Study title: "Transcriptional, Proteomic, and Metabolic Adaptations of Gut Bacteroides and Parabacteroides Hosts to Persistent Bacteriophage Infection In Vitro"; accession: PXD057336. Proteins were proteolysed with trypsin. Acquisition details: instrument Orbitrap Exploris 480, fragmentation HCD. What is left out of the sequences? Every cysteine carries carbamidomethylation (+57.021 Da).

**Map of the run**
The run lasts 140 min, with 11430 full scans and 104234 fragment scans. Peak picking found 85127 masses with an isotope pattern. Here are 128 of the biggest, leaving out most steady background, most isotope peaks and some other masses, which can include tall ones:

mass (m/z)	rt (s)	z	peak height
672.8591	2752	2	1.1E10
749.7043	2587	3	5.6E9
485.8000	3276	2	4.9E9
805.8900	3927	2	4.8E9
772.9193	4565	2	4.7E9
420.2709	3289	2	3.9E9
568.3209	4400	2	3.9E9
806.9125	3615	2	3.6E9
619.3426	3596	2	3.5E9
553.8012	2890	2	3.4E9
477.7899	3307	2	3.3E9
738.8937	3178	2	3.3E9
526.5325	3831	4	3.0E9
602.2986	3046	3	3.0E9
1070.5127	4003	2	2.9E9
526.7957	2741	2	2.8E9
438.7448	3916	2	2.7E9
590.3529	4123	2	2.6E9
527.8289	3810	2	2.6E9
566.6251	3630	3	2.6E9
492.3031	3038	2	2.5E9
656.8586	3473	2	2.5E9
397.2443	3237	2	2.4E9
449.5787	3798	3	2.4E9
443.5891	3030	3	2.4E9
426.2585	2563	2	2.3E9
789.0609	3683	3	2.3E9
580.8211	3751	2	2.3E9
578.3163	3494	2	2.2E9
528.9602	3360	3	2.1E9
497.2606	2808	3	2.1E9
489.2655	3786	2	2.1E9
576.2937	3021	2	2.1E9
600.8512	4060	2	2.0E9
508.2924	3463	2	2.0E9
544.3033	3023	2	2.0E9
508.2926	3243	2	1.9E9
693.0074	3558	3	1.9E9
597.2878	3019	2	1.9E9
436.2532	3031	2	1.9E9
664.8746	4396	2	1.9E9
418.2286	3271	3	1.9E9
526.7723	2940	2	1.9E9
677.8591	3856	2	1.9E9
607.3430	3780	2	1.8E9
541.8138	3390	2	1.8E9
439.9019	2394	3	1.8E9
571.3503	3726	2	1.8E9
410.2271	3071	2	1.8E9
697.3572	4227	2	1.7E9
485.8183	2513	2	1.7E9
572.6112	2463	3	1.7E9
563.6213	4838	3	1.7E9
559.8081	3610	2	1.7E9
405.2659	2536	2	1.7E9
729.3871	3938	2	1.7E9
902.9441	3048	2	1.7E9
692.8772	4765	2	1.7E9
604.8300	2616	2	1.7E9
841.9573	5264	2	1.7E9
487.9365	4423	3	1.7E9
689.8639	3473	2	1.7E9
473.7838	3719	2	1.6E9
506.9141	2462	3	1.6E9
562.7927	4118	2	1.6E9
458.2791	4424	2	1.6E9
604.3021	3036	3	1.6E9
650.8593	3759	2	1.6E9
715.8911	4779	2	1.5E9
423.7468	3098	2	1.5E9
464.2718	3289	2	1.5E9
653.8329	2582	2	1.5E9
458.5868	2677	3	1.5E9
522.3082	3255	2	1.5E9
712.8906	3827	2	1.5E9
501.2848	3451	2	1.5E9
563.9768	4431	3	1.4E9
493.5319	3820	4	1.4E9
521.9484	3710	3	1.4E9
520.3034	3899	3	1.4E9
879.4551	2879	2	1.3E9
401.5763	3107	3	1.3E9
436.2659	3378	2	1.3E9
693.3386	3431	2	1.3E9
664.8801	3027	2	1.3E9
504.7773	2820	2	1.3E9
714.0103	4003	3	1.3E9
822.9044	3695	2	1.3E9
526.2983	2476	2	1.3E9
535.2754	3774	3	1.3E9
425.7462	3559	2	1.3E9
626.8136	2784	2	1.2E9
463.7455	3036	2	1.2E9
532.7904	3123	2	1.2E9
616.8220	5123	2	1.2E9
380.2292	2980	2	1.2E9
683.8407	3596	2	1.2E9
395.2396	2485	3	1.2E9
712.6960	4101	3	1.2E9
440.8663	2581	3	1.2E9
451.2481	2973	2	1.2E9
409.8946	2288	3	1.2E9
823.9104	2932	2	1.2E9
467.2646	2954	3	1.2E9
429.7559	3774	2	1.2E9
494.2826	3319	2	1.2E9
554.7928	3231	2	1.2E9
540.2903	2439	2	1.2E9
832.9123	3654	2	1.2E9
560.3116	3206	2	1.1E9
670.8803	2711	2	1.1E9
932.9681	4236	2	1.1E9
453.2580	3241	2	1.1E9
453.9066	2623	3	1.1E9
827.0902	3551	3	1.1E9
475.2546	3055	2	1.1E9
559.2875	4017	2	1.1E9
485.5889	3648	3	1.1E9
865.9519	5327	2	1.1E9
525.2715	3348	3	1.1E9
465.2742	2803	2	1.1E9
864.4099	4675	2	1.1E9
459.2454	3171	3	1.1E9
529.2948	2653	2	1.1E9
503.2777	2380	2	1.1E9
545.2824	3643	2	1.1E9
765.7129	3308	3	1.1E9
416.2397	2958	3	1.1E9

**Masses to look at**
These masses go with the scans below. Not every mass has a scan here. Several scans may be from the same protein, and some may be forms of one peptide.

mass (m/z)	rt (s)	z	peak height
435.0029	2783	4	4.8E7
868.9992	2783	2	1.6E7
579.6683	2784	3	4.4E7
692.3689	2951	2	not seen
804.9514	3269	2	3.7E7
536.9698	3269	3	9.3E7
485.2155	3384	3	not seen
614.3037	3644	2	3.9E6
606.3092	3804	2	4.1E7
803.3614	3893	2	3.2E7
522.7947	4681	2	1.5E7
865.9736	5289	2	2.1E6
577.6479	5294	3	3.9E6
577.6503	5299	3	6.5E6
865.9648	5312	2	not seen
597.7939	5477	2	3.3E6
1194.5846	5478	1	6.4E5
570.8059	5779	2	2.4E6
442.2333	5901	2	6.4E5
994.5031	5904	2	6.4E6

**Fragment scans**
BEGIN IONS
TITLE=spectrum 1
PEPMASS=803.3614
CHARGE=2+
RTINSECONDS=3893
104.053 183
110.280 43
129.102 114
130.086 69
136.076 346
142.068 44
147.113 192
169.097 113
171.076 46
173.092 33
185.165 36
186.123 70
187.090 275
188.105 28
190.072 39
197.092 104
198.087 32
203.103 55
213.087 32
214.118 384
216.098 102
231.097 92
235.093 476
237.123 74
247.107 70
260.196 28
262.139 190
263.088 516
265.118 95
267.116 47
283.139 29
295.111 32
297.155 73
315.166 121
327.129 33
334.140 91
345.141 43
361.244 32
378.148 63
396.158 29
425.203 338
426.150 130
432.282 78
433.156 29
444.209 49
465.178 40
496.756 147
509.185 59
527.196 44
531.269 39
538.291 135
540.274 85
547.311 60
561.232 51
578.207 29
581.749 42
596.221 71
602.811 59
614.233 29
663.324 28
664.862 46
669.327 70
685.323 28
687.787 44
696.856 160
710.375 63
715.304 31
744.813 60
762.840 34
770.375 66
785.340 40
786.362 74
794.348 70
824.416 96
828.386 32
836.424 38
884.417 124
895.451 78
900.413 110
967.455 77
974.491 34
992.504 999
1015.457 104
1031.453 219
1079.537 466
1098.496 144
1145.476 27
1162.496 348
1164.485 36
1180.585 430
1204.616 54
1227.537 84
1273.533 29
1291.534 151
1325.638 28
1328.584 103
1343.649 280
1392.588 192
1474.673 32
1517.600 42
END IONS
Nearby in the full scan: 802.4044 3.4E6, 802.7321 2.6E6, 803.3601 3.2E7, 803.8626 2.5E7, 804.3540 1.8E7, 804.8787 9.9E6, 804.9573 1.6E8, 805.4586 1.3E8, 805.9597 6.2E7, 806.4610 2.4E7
Marked peaks: y9 at 992.504, b2 at 263.088, a2 at 235.093, y10 at 1079.537, y11 at 1180.585, immonium Y at 136.076, y12 at 1343.649, y1 at 147.113, immonium M at 104.053, y9^2+ at 496.756, b3 at 426.150, y1-H2O at 129.102, internal PA at 169.097, y7 at 824.416, internal YT at 265.118, y10^2+ at 540.274, y8 at 895.451, y4 at 432.282, internal YT-CO at 237.123, b5-H2O at 596.221, internal YT-H2O at 247.107, y1-NH3 at 130.086, y6 at 710.375, internal MYT-H2O at 378.148, y5 at 547.311, b4-H2O at 509.185, internal PANYD at 561.232, internal MY-CO at 267.116, b4 at 527.196, y10-H2O^2+ at 531.269, y9-H2O at 974.491, internal AT at 173.092, internal MY at 295.111, y3 at 361.244, y13 at 1474.673, internal MYT at 396.158, internal PAN at 283.139, b5 at 614.233, y12-H2O^2+ at 663.324, y2 at 260.196, y12-H2O at 1325.638
Sequence: MMYTSPANYDATLK
Assignment confidence: 90%
Not ruled out: none found
Another precursor seems to contribute: VNTEMM(ox)NTMIYDK [z=2] - b2 at 214.118, y2 at 262.139, b3 at 315.166, y3 at 425.203, b4 at 444.209, y4 at 538.291, y5 at 669.327, y6 at 770.375, y7 at 884.417, y8 at 1031.453, y9 at 1162.496, y10 at 1291.534, y11 at 1392.588

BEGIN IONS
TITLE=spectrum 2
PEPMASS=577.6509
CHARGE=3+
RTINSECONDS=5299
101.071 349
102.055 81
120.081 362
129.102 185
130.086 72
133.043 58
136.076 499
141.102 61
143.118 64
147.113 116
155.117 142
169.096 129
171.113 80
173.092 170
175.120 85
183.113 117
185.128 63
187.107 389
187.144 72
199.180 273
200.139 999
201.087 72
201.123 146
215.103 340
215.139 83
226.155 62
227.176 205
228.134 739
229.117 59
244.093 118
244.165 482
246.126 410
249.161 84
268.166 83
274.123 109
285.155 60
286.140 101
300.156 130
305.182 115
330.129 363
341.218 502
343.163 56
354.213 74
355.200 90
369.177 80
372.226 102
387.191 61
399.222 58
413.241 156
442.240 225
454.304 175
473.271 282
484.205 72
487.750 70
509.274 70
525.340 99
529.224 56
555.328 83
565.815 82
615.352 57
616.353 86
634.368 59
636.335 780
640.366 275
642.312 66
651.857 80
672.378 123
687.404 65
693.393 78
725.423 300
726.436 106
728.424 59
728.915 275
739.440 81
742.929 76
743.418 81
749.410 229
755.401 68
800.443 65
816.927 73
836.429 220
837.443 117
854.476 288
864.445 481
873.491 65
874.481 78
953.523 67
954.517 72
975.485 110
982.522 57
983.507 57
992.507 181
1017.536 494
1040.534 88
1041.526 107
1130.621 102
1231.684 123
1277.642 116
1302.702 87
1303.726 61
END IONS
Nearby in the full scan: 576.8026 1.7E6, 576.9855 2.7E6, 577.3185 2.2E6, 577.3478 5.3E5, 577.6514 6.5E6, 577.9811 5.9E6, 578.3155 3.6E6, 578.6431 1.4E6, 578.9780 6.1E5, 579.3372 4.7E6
Marked peaks: a2 at 200.139, y5 at 636.335, b2 at 228.134, b3 at 341.218, immonium Y at 136.076, y2 at 244.165, y7 at 864.445, immonium Q at 101.071, y4 at 473.271, b6 at 640.366, y6 at 749.410, y1-H2O at 129.102, y8 at 992.507, b4 at 454.304, internal IIAD at 413.241, internal IAD at 300.156, y11 at 1277.642, y1 at 147.113, y8-NH3 at 975.485, y3 at 372.226, internal ADV at 286.140, b5 at 525.340, y3-NH3 at 355.200, b7 at 739.440, y3-H2O at 354.213, y1-NH3 at 130.086, y8-H2O^2+ at 487.750, y14-NH3^2+ at 800.443, y2-H2O at 226.155, internal IADV at 399.222, b9 at 982.522, internal DVQ at 343.163
Sequence: NIIIADVQDIYTQPK
Assignment confidence: 99%
Not ruled out: none found

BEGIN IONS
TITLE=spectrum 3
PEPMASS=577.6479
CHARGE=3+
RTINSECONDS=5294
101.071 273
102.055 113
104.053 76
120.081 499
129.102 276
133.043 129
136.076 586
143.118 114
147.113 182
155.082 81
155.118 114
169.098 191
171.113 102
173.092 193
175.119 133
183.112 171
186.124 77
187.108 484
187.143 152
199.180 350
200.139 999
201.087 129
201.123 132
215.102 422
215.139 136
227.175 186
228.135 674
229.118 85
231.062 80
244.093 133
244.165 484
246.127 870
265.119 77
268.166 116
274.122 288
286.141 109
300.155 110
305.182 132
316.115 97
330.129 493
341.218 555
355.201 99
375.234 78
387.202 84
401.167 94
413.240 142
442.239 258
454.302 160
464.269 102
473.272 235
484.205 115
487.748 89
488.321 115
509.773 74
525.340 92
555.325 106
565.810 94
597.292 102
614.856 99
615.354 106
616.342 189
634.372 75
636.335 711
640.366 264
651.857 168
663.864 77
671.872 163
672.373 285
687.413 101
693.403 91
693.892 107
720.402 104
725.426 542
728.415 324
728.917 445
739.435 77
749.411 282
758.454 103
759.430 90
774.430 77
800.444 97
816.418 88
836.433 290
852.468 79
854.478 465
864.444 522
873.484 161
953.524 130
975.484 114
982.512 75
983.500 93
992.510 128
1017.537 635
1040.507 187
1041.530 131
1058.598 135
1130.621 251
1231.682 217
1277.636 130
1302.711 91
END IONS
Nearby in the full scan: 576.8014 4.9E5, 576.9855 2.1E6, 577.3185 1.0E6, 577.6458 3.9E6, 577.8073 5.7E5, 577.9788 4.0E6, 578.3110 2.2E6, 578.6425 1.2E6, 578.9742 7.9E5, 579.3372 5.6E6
The same precursor as scan 2 and at about the same time. The peaks in common include scan 2's b9, y1, y2, y4, y5, y7, y8 and y11.
Marked peaks: a2 at 200.139, y5 at 636.335, b2 at 228.135, immonium Y at 136.076, b3 at 341.218, y7 at 864.444, y2 at 244.165, y1-H2O at 129.102, immonium Q at 101.071, b6 at 640.366, y4 at 473.272, y1 at 147.113, b4 at 454.302, internal IIAD at 413.240, y11 at 1277.636, y8 at 992.510, y8-NH3 at 975.484, internal IAD at 300.155, internal ADV at 286.141, y3-NH3 at 355.201, b5 at 525.340, y8-H2O^2+ at 487.748, b7 at 739.435, b9 at 982.512
Sequence: NIIIADVQDIYTQPK
Assignment confidence: 99%
Not ruled out: none found
Another precursor seems to contribute: CILNGLGKDAAQIISR [z=3] - y1 at 175.119, b2 at 274.122, y3 at 375.234, y4 at 488.321, y6 at 687.413, y7 at 758.454, y8 at 873.484, y10 at 1058.598

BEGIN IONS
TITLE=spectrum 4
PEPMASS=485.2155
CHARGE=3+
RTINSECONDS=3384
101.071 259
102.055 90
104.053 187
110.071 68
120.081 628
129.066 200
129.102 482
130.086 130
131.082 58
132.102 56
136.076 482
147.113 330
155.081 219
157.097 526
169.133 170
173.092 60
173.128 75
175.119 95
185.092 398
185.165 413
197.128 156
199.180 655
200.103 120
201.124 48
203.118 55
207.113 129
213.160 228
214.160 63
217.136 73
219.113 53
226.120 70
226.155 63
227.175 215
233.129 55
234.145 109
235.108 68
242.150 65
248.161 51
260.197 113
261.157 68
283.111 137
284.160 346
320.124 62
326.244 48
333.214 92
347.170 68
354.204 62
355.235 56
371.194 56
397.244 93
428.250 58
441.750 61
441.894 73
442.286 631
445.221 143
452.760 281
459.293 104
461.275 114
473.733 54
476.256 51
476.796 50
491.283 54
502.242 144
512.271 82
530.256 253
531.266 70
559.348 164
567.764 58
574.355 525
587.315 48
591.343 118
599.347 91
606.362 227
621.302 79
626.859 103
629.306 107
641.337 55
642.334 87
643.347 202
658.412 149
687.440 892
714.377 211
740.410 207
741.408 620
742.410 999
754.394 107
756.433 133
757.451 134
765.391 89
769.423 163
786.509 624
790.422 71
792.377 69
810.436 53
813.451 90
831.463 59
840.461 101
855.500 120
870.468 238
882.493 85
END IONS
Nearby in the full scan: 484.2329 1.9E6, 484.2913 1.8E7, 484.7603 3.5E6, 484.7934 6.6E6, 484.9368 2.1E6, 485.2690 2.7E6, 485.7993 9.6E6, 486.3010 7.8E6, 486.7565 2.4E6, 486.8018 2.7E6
Marked peaks: immonium F at 120.081, immonium Y at 136.076, y4 at 530.256, immonium M at 104.053, y9^2+ at 502.242, y7^2+ at 445.221, y5 at 629.306, y1 at 175.119, y6 at 792.377, immonium H at 110.071, b3 at 320.124, y10^2+ at 567.764, y8^2+ at 473.733
Sequence: GDFMGGPYVSHMR
Assignment confidence: 90%
Not ruled out: none found
Another precursor seems to contribute: SPVILQVSK [z=2] - y1 at 147.113, b2 at 185.092, y2 at 234.145, b3 at 284.160, y3 at 333.214, b4 at 397.244, y4 at 461.275, y5 at 574.355, y6 at 687.440, y7 at 786.509

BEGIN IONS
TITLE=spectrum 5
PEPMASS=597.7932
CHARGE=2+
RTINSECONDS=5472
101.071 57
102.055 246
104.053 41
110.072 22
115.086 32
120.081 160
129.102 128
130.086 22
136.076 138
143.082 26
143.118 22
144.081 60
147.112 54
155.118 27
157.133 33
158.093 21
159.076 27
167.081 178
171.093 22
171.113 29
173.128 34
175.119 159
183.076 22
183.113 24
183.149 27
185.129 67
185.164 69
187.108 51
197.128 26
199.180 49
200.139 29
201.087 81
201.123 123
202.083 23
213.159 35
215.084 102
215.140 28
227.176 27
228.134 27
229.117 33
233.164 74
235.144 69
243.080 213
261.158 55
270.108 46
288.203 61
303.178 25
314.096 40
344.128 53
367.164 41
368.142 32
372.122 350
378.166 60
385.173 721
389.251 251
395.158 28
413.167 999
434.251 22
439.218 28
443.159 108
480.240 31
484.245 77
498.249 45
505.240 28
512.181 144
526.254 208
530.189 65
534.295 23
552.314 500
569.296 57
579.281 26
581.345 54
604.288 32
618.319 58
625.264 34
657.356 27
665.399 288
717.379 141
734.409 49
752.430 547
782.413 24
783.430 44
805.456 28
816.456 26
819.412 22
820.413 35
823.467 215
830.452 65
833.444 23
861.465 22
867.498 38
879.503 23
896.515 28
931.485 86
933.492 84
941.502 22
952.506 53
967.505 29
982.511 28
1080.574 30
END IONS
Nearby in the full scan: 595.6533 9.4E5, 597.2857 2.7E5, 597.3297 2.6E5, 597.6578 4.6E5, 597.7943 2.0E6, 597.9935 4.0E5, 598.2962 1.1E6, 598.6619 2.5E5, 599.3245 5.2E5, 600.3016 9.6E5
Marked peaks: y6 at 752.430, y4 at 552.314, b3 at 372.122, y5 at 665.399, y3 at 389.251, immonium E at 102.055, y7 at 823.467, b2 at 243.080, y1 at 175.119, b5-H2O at 512.181, immonium Y at 136.076, b4 at 443.159, a2 at 215.084, b5 at 530.189, y2 at 288.203, immonium Q at 101.071, y8 at 952.506, a3 at 344.128, immonium M at 104.053, b6-H2O at 625.264, y7-H2O at 805.456, y1-NH3 at 158.093
Sequence: (pyro)-QMEASLYTLR
Assignment confidence: 99%
Not ruled out: none found
Another precursor seems to contribute: VYDVVISDGAR [z=2] - y3 at 303.178, b3 at 378.166, y5 at 505.240, y6 at 618.319, y8 at 816.456, y9 at 931.485

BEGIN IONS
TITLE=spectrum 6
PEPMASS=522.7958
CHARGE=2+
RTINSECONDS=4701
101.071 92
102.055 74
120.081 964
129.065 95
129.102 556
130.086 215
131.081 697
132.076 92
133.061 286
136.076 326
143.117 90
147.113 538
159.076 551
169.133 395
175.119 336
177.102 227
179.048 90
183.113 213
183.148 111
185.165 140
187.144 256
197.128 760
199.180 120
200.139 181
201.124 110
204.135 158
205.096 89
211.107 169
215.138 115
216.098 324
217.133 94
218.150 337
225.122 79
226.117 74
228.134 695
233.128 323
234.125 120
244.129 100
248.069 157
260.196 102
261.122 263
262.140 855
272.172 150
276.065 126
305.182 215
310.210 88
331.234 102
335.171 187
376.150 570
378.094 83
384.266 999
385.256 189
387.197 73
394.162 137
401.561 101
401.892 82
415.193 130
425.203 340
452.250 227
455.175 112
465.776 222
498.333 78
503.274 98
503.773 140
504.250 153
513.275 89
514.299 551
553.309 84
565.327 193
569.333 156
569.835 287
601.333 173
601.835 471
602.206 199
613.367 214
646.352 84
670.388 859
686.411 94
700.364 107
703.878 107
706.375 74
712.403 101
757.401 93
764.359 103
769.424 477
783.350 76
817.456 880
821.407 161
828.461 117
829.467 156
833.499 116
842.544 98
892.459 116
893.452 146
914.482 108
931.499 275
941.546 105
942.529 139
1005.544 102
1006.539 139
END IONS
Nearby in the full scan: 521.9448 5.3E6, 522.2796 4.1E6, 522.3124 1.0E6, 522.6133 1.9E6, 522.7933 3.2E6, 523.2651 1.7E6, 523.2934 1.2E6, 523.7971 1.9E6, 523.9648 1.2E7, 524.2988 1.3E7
Marked peaks: immonium F at 120.081, y7 at 817.456, y6 at 670.388, b2 at 228.134, y4 at 514.299, y1 at 175.119, y8 at 931.499, y5 at 613.367, y3 at 385.256, a2 at 200.139, b2-NH3 at 211.107, y2 at 272.172, b4-NH3 at 415.193, immonium E at 102.055
Sequence: LNFGVELPR
Assignment confidence: 90%
Not ruled out: LNFGVEIPR (confidence 10%)
Leucine and isoleucine cannot be told apart here.
Another precursor seems to contribute: SAGFPVIKDLM(ox)VDR [z=3] - b2 at 159.076, b3 at 216.098, y6 at 764.359, y7 at 892.459, y8 at 1005.544

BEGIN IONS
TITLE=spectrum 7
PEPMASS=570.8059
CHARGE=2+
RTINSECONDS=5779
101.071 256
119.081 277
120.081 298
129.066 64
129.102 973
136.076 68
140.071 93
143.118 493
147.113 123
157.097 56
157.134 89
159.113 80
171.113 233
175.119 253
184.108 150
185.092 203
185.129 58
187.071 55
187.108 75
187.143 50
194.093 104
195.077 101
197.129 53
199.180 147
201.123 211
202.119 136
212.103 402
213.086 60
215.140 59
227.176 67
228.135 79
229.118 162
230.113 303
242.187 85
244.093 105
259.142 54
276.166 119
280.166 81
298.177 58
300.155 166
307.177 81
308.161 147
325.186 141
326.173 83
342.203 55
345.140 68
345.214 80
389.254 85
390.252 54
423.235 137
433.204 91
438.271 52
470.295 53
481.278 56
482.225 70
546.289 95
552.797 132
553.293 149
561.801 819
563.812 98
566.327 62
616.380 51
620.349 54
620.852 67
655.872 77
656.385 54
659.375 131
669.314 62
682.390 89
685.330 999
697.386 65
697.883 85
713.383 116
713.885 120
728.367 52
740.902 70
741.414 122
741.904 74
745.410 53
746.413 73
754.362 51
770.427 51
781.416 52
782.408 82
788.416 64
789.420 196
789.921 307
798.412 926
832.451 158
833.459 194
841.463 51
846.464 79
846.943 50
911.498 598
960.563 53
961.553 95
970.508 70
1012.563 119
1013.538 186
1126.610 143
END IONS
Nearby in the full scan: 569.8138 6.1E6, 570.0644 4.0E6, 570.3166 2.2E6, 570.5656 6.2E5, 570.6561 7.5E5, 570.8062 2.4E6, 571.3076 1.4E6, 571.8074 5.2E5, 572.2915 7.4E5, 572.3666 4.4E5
Marked peaks: y5 at 685.330, y6 at 798.412, precursor-H2O^2+ at 561.801, y7 at 911.498, b2-H2O at 212.103, b2 at 230.113, immonium F at 120.081, a1 at 101.071, y1 at 175.119, b5-H2O at 553.293, b3-H2O at 325.186, y3 at 423.235, a2 at 202.119, y2 at 276.166, b3-NH3 at 326.173, b2-NH3 at 213.086, internal IID at 342.203, y2-NH3 at 259.142, b4-H2O at 438.271
Sequence: QTIIDFFTR
Assignment confidence: 99%
Not ruled out: none found

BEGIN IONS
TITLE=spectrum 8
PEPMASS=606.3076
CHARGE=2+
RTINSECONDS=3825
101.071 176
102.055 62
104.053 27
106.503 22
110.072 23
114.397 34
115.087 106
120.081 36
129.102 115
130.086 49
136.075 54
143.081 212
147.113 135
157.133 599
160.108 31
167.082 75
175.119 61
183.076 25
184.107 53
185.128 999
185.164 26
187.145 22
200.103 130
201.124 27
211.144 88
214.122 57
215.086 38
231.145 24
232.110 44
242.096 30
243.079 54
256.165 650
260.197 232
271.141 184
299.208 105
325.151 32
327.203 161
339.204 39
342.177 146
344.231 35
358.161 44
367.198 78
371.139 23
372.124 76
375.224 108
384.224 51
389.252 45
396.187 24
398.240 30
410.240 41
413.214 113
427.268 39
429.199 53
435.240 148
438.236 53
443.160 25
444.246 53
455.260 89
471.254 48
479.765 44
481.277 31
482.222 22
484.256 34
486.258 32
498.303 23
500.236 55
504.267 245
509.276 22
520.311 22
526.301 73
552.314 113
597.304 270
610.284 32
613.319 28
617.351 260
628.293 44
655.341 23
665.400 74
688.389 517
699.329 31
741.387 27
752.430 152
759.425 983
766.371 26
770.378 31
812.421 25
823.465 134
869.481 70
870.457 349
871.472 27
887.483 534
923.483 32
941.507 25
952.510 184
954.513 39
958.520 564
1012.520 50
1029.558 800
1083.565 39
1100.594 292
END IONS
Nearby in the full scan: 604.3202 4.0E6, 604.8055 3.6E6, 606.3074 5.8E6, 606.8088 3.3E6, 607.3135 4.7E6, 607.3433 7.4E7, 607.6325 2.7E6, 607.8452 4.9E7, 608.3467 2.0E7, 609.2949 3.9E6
Relative to scan 5, the neutral mass is about 17.03 Da heavier. The peaks in common include that scan's y1, y3, y4, y5, y6, y7 and y8.
Marked peaks: precursor-H2O^2+ at 597.304, y8 at 952.510, a1 at 101.071, y6 at 752.430, y7 at 823.465, y4 at 552.314, b3-NH3 at 372.124, y5 at 665.400, immonium E at 102.055, y1 at 175.119, immonium Y at 136.075, b2-NH3 at 243.079, y3 at 389.252, a2 at 232.110, b2-H2O at 242.096, immonium M at 104.053, b4-NH3 at 443.160, b3-H2O at 371.139
Sequence: QMEASLYTLR
Assignment confidence: 90%
Not ruled out: none found

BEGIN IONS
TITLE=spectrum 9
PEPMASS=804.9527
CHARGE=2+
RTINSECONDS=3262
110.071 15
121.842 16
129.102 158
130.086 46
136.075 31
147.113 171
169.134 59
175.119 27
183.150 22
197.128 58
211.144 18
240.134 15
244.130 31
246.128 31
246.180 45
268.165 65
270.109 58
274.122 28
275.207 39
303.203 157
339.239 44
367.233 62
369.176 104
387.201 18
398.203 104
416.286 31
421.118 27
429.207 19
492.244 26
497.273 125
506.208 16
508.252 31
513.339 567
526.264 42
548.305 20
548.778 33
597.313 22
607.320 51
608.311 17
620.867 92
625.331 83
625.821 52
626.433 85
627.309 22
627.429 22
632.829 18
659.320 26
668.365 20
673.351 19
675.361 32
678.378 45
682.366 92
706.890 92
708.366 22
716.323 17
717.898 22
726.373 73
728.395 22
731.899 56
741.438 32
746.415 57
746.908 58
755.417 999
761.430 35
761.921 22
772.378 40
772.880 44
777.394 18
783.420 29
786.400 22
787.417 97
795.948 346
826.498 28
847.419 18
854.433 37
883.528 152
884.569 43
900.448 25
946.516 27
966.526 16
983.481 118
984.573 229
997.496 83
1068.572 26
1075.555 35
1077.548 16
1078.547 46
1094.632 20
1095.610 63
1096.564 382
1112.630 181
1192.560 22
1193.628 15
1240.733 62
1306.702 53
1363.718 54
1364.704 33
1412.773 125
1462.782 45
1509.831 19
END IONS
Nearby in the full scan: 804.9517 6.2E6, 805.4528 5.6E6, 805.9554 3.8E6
Marked peaks: y15^2+ at 755.417, y5 at 513.339, b11 at 1096.564, precursor-H2O^2+ at 795.948, y10 at 984.573, y11 at 1112.630, y1 at 147.113, y1-H2O at 129.102, y3 at 303.203, y9 at 883.528, y14 at 1412.773, b5 at 497.273, b10 at 983.481, internal PGDK at 398.203, b4 at 369.176, y12^2+ at 620.867, y14^2+ at 706.890, b14^2+ at 682.366, b6 at 625.331, b7 at 726.373, internal PLG at 268.165, y11-NH3 at 1095.610, y12 at 1240.733, internal PLGV at 367.233, a2 at 169.134, b2 at 197.128, y15-NH3^2+ at 746.908, internal PGD at 270.109, y15-H2O^2+ at 746.415, b15^2+ at 731.899, b14 at 1363.718, b13 at 1306.702, b6-H2O at 607.320, y1-NH3 at 130.086, b11-H2O at 1078.547, y2 at 246.180, y13^2+ at 678.378, b15 at 1462.782, internal PGDKQ at 526.264, b9 at 854.433, b11^2+ at 548.778, y4 at 416.286, internal DK at 244.130, y8 at 826.498, a11 at 1068.572, b10^2+ at 492.244, internal IP-CO at 183.150, b7-H2O at 708.366, b12^2+ at 597.313, internal PGDKQT at 627.309, y11-NH3^2+ at 548.305, y11-H2O at 1094.632, internal GDKQ at 429.207, y15 at 1509.831, b14-H2O^2+ at 673.351, internal IP at 211.144, b6-NH3 at 608.311, b12 at 1193.628
Sequence: VPGDKQTGAEIPLGVK
Assignment confidence: 99%
Not ruled out: none found

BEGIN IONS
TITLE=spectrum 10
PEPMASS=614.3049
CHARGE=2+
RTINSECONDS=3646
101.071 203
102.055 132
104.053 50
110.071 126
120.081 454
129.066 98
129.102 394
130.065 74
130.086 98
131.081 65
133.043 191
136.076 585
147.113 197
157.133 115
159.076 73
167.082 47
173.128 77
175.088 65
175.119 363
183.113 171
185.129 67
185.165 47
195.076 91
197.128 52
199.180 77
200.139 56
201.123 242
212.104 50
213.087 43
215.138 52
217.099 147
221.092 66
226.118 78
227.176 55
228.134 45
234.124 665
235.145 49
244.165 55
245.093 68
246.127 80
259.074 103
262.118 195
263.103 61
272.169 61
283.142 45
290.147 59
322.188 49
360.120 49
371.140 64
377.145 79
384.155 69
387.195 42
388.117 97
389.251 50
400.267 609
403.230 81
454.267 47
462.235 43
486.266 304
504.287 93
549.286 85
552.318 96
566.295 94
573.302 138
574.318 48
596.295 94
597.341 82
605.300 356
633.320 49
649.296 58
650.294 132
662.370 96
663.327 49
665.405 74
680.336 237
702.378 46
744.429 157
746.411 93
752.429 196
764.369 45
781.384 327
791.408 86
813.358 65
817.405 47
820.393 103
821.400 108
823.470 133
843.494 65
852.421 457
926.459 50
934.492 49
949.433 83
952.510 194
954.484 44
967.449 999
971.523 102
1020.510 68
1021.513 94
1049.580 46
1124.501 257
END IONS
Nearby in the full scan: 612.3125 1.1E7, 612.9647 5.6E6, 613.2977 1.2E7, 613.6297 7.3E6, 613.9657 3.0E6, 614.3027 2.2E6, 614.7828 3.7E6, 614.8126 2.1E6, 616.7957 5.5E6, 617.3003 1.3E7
Against scan 8, this peptide measures about 15.99 Da heavier. Recurring here: that scan's y1, y3, y4, y5, y6, y7 and y8.
Marked peaks: immonium Y at 136.076, y1 at 175.119, precursor-H2O^2+ at 605.300, a1 at 101.071, y6 at 752.429, y8 at 952.510, y7 at 823.470, immonium E at 102.055, b2-NH3 at 259.074, b3-NH3 at 388.117, y4 at 552.318, y7-H2O^2+ at 403.230, a3 at 377.145, y5 at 665.405, y3 at 389.251, b2-CH4SO at 212.104, immonium M at 104.053, y8-H2O at 934.492
Sequence: QM(ox)EASLYTLR
Assignment confidence: 99%
Not ruled out: none found
Another precursor seems to contribute: NFDATNYIDR [z=2] - b2 at 262.118, y2 at 290.147, y4 at 566.295, y5 at 680.336, y6 at 781.384, y7 at 852.421, y8 at 967.449

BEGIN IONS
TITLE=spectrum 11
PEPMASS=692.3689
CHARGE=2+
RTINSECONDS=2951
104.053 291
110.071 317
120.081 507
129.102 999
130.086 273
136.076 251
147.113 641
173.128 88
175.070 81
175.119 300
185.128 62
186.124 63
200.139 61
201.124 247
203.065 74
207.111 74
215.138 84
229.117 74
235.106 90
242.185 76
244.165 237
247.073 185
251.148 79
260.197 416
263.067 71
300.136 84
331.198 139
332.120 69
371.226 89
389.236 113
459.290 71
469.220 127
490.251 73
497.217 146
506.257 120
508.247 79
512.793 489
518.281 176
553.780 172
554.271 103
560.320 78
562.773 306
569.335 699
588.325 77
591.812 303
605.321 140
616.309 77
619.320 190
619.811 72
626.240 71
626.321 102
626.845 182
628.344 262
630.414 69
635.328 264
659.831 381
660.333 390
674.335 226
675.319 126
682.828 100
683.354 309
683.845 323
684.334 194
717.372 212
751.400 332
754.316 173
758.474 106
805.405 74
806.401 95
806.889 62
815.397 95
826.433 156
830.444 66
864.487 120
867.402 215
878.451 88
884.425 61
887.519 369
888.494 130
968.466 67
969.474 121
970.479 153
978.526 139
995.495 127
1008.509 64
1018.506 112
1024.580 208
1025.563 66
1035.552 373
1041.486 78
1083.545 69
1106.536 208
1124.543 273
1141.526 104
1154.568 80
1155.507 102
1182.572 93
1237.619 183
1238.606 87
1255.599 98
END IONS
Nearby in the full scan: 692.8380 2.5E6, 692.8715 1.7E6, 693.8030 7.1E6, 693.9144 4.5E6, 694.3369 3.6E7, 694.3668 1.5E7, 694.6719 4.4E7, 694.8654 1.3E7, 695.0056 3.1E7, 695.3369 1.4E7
Marked peaks: y1-H2O at 129.102, y9^2+ at 569.335, y1 at 147.113, y8^2+ at 512.793, y2 at 260.197, y7 at 887.519, precursor-NH3^2+ at 683.845, immonium H at 110.071, precursor-H2O^2+ at 683.354, b9^2+ at 562.773, immonium M at 104.053, y1-NH3 at 130.086, b9 at 1124.543, b7 at 867.402, b9-H2O at 1106.536, y8 at 1024.580, b10^2+ at 619.320, b2 at 247.073, b10 at 1237.619, y10^2+ at 626.845, b6 at 754.316, b4 at 497.217, a4 at 469.220, b8 at 995.495, y3 at 389.236, y6 at 758.474, y3-H2O at 371.226, internal LHEQ at 508.247, y9-H2O^2+ at 560.320, y2-H2O at 242.185, y5 at 630.414
Sequence: MDLHEQLKEIK
Assignment confidence: 99%
Not ruled out: none found
Another precursor seems to contribute: MPALYIADGHHR [z=2] - y1 at 175.119, b3 at 300.136, y4 at 506.257, y7 at 805.405, y8 at 968.466

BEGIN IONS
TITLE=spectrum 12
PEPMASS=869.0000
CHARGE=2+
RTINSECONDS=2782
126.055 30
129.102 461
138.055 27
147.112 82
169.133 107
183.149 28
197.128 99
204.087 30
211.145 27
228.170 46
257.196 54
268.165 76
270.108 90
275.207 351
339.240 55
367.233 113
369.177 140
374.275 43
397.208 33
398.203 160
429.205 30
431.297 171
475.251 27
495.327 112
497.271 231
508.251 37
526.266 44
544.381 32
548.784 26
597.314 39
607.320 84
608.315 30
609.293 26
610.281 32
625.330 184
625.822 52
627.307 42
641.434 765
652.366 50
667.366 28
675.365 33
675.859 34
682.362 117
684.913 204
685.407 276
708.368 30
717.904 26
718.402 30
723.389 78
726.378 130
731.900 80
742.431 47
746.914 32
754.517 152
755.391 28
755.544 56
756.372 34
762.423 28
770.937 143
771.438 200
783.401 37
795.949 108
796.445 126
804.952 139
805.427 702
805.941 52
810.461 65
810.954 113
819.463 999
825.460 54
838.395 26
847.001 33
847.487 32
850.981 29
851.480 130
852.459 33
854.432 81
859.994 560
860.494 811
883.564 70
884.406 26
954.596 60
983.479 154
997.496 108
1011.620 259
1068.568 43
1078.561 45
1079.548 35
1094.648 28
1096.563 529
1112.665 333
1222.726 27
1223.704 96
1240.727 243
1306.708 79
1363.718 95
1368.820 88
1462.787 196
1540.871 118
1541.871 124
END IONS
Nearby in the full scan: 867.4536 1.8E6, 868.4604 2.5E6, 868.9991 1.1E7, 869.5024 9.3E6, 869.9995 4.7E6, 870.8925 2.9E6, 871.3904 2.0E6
Relative to scan 9, this peptide measures about 128.09 Da heavier. The peaks in common include that scan's b11^2+, b12^2+, b13, b14, b14^2+, b15, b15^2+ and y1. Shifted by that mass: scan 9's y2 to 374.275 (y3 here), y3 to 431.297 (y4 here), y4 to 544.381 (y5 here), y5 to 641.434 (y6 here), y8 to 954.596 (y9 here).
Marked peaks: y16^2+ at 819.463, precursor-H2O^2+ iso1 at 860.494, y6 at 641.434, precursor-H2O^2+ at 859.994, b11 at 1096.563, y1-H2O at 129.102, y2 at 275.207, y11 at 1112.665, y10 at 1011.620, y12 at 1240.727, b5 at 497.271, y13^2+ at 684.913, y15^2+ iso1 at 771.438, b15 at 1462.787, b6 at 625.330, y4 at 431.297, internal PGDK at 398.203, b10 at 983.479, y7 at 754.517, y15^2+ at 770.937, b4 at 369.177, b7 at 726.378, b16^2+ iso1 at 796.445, y15 iso1 at 1541.871, y15 at 1540.871, b14^2+ at 682.362, internal PLGV at 367.233, y16-NH3^2+ at 810.954, internal PLGVK at 495.327, b16^2+ at 795.949, a2 at 169.133, b2 at 197.128, y12-NH3 at 1223.704, b14 at 1363.718, internal PGD at 270.108, y13 at 1368.820, b6-H2O at 607.320, y1 at 147.112, b9 at 854.432, b15^2+ at 731.900, b13 at 1306.708, b15-NH3^2+ at 723.389, internal PLG at 268.165, y8 at 883.564, y16-H2O^2+ at 810.461, y9 at 954.596, y2-H2O at 257.196, y14^2+ at 742.431, internal VK at 228.170, b11-H2O at 1078.561, a11 at 1068.568, y3 at 374.275, internal PGDKQT at 627.307, b12^2+ at 597.314, b8 at 783.401, y5 at 544.381, b7-H2O at 708.368, internal IP-CO at 183.149, y15-NH3^2+ at 762.423, y11-H2O at 1094.648, internal IP at 211.145, b11^2+ at 548.784
Sequence: VPGDKQTGAEIPLGVKK
Assignment confidence: 99%
Not ruled out: none found

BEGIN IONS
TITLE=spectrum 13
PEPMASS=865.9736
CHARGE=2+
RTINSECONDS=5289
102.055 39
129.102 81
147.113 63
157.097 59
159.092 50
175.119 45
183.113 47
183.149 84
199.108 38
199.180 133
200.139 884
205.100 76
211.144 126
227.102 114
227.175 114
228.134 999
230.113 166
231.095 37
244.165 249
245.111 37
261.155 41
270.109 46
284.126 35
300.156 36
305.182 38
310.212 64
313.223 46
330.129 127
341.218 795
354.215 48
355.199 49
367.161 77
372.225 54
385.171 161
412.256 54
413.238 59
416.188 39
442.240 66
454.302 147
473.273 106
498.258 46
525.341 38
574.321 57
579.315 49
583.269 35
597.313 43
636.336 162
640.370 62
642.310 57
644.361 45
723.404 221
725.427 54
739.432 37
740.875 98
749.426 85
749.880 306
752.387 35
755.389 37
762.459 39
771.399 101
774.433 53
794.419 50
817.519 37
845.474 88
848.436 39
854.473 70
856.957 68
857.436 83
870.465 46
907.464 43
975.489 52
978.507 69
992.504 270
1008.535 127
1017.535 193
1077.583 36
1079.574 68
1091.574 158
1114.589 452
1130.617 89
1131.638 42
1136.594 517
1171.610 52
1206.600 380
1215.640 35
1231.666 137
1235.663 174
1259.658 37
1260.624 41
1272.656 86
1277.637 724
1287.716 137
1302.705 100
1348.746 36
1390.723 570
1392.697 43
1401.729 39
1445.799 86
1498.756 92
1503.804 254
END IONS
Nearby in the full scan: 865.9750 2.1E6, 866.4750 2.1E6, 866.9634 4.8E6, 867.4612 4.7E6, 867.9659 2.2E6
The same neutral mass as scan 2, at another charge and at about the same time. Recurring here: scan 2's y1, y2, y3, y4, y5, y6, y8 and y11.
Marked peaks: b2 at 228.134, a2 at 200.139, b3 at 341.218, y11 at 1277.637, y12 at 1390.723, y10 at 1206.600, y8 at 992.504, y13 at 1503.804, y2 at 244.165, internal TQ at 230.113, y5 at 636.336, y9 at 1091.574, b4 at 454.302, internal II-CO at 199.180, internal II at 227.175, y4 at 473.273, y6 at 749.426, y1-H2O at 129.102, precursor-H2O^2+ at 856.957, y1 at 147.113, b6 at 640.370, internal IIAD at 413.238, y3 at 372.225, y3-NH3 at 355.199, y3-H2O at 354.215, a3 at 313.223, b5 at 525.341, b7 at 739.432, internal IAD at 300.156
Sequence: NIIIADVQDIYTQPK
Assignment confidence: 99%
Not ruled out: none found

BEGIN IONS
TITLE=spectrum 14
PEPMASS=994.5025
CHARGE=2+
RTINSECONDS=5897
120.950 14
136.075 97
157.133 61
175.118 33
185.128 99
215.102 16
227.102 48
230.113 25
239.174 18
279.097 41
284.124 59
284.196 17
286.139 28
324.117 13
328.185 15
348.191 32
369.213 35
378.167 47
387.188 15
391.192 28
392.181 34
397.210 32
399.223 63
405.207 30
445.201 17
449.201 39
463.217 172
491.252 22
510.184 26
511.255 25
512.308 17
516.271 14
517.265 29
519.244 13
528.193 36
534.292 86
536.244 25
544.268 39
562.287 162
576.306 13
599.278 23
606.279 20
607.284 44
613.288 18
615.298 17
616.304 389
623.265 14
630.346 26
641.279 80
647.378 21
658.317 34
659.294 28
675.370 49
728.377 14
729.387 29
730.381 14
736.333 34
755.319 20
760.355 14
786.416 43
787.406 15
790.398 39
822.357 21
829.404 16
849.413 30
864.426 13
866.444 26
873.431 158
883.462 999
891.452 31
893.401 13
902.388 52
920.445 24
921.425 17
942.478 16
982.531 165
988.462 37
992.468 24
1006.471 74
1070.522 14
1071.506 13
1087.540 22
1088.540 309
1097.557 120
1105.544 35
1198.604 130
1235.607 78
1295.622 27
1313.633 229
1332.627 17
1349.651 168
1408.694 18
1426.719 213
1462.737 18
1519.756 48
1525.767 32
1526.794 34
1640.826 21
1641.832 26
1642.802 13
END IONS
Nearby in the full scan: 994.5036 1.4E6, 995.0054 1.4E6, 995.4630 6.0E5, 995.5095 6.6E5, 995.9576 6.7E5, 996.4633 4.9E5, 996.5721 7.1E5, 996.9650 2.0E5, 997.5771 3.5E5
Marked peaks: y8 at 883.462, y5 at 616.304, y12 at 1313.633, y13 at 1426.719, b4 at 463.217, y9 at 982.531, b5 at 562.287, b8-H2O at 873.431, y11 at 1198.604, y10 at 1097.557, b2 at 185.128, immonium Y at 136.075, a5 at 534.292, b9 at 1006.471, a2 at 157.133, b6 at 675.370, internal YDV at 378.167, y7 at 786.416, internal YD at 279.097, b7 at 790.398, b9-H2O at 988.462, b10 at 1105.544, internal LYD at 392.181, y1 at 175.118, b3 at 348.191, b8 at 891.452, y6 at 729.387, y3 at 391.192, y12-H2O at 1295.622, y5-NH3 at 599.278, internal LYDV at 491.252, a6 at 647.378, y13-H2O at 1408.694, internal DV at 215.102, internal DVL at 328.185
Sequence: ALYDVLDTDVPGLPQSER
Assignment confidence: 99%
Not ruled out: none found
Another precursor seems to contribute: EDPEGINFPAALEAMGSNK [z=2] - y4 at 405.207, b5 at 528.193, y6 at 607.284, b6 at 641.279, y7 at 736.333, b7 at 755.319, y8 at 849.413, b8 at 902.388, y9 at 920.445, y11 at 1088.540, y12 at 1235.607, y13 at 1349.651, y14 at 1462.737, y15 at 1519.756

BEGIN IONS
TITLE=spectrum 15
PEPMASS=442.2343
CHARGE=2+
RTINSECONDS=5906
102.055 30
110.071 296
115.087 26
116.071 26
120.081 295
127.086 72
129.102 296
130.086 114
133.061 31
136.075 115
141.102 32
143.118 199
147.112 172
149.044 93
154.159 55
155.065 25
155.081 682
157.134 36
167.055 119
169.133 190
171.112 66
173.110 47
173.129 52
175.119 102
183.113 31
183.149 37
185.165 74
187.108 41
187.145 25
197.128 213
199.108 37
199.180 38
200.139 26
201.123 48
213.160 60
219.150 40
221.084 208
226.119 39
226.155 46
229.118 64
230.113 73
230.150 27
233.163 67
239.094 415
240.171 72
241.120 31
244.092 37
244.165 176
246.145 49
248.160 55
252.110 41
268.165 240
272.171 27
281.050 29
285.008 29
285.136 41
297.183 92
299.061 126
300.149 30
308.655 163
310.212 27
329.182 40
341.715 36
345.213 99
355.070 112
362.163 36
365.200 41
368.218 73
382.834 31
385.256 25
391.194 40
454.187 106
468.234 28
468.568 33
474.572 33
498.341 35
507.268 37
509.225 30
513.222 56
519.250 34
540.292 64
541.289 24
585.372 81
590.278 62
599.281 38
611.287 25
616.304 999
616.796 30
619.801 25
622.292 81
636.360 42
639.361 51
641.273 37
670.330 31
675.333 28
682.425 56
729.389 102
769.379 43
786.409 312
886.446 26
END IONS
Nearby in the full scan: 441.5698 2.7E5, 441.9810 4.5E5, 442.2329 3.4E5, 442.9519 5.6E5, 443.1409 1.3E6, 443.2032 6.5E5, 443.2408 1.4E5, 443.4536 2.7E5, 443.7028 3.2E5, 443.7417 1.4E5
Relative to scan 14, the neutral mass is about 1104.54 Da lighter. Recurring here: scan 14's y1, y3, y5, y6 and y7.
Marked peaks: y5 at 616.304, b2 at 155.081, y7 at 786.409, b3 at 268.165, y5^2+ at 308.655, y6 at 729.389, y1 at 175.119, a2 at 127.086, a3 at 240.171, y7-NH3 at 769.379, y6^2+ at 365.200, y3 at 391.194, y5-NH3 at 599.281, y4 at 519.250, immonium E at 102.055
Sequence: PGLPQSER
Assignment confidence: 99%
Not ruled out: none found

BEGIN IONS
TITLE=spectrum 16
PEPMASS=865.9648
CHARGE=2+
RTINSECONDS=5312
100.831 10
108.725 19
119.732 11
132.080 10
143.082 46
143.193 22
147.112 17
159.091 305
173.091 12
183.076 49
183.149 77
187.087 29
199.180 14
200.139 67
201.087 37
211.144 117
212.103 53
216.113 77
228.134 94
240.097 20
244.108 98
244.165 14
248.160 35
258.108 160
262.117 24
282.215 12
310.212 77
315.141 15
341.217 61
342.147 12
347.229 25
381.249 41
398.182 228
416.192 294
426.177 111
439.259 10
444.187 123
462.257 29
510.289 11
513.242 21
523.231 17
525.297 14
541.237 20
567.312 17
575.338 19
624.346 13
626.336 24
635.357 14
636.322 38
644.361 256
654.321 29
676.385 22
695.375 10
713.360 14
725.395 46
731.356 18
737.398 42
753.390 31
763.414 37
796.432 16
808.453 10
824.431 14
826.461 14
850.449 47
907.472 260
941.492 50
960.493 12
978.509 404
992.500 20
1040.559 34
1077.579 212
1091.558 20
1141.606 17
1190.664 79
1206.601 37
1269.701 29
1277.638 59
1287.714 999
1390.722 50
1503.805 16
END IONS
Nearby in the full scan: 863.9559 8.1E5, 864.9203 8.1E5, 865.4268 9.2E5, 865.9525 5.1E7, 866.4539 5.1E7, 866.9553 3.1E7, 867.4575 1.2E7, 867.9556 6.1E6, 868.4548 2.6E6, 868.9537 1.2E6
The same neutral mass as scan 3, in a different charge state and at about the same time. Shared peaks include scan 3's b2, b3, y1, y2, y8 and y11.
Marked peaks: b10-H2O at 1077.579, b2 at 228.134, a2 at 200.139, b3 at 341.217, y11 at 1277.638, y12 at 1390.722, y10 at 1206.601, y9 at 1091.558, y8 at 992.500, y1 at 147.112, y13 at 1503.805, y2 at 244.165
Sequence: NIIIADVQDIYTQPK
Assignment confidence: 90%
Not ruled out: none found
Another precursor seems to contribute: EAGWPLVAGSSTLDVTK [z=2] - b2 at 201.087, y2 at 248.160, b3 at 258.108, y3 at 347.229, b4 at 444.187, y4 at 462.257, b5 at 541.237, y5 at 575.338, b6 at 654.321, y6 at 676.385, b7 at 753.390, y7 at 763.414, b8 at 824.431, y8 at 850.449, y9 at 907.472, y10 at 978.509, y12 at 1190.664, y13 at 1287.714

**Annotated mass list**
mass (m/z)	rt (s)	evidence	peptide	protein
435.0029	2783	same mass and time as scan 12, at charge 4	VPGDKQTGAEIPLGVKK	DUF4837 family protein (A0A6N2XDY2)
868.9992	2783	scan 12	VPGDKQTGAEIPLGVKK	DUF4837 family protein (A0A6N2XDY2)
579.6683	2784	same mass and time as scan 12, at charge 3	VPGDKQTGAEIPLGVKK	DUF4837 family protein (A0A6N2XDY2)
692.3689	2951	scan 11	MDLHEQLKEIK	DNA alkylation repair protein (A0A412Y620)
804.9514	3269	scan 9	VPGDKQTGAEIPLGVK	DUF4837 family protein (A0A6N2XDY2)
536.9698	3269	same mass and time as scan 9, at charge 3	VPGDKQTGAEIPLGVK	DUF4837 family protein (A0A6N2XDY2)
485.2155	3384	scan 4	GDFMGGPYVSHMR	DUF4837 family protein (A0A6N2XDY2)
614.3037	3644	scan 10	QM(ox)EASLYTLR	DUF4837 family protein (A0A6N2XDY2)
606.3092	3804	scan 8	QMEASLYTLR	DUF4837 family protein (A0A6N2XDY2)
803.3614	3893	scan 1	MMYTSPANYDATLK	DUF4837 family protein (A0A6N2XDY2)
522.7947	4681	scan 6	LNFGVELPR	DNA alkylation repair protein (A0A412Y620)
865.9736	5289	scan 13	NIIIADVQDIYTQPK	DUF4837 family protein (A0A6N2XDY2)
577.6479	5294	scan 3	NIIIADVQDIYTQPK	DUF4837 family protein (A0A6N2XDY2)
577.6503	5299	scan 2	NIIIADVQDIYTQPK	DUF4837 family protein (A0A6N2XDY2)
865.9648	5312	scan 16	NIIIADVQDIYTQPK	DUF4837 family protein (A0A6N2XDY2)
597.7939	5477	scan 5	(pyro)-QMEASLYTLR	DUF4837 family protein (A0A6N2XDY2)
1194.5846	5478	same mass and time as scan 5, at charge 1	(pyro)-QMEASLYTLR	DUF4837 family protein (A0A6N2XDY2)
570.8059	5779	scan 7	QTIIDFFTR	DUF4837 family protein (A0A6N2XDY2)
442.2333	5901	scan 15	PGLPQSER	DUF4837 family protein (A0A6N2XDY2)
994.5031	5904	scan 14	ALYDVLDTDVPGLPQSER	DUF4837 family protein (A0A6N2XDY2)

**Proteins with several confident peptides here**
- Scans 1, 2, 3, 4, 5, 7, 8, 9, 10, 12, 13, 14, 15 and 16: 9 peptides of DUF4837 family protein (BILFYP9_04503, A0A6N2XDY2, Bacteroides intestinalis). These scans cover residues 55-72, 76-89, 93-107, 141-149, 277-289 and 317-343 of its 353 residues.
- Scans 6 and 11: 2 peptides of DNA alkylation repair protein (DWW10_12800, A0A412Y620, Bacteroides intestinalis). These scans cover residues 1-11 and 35-43 of its 219 residues.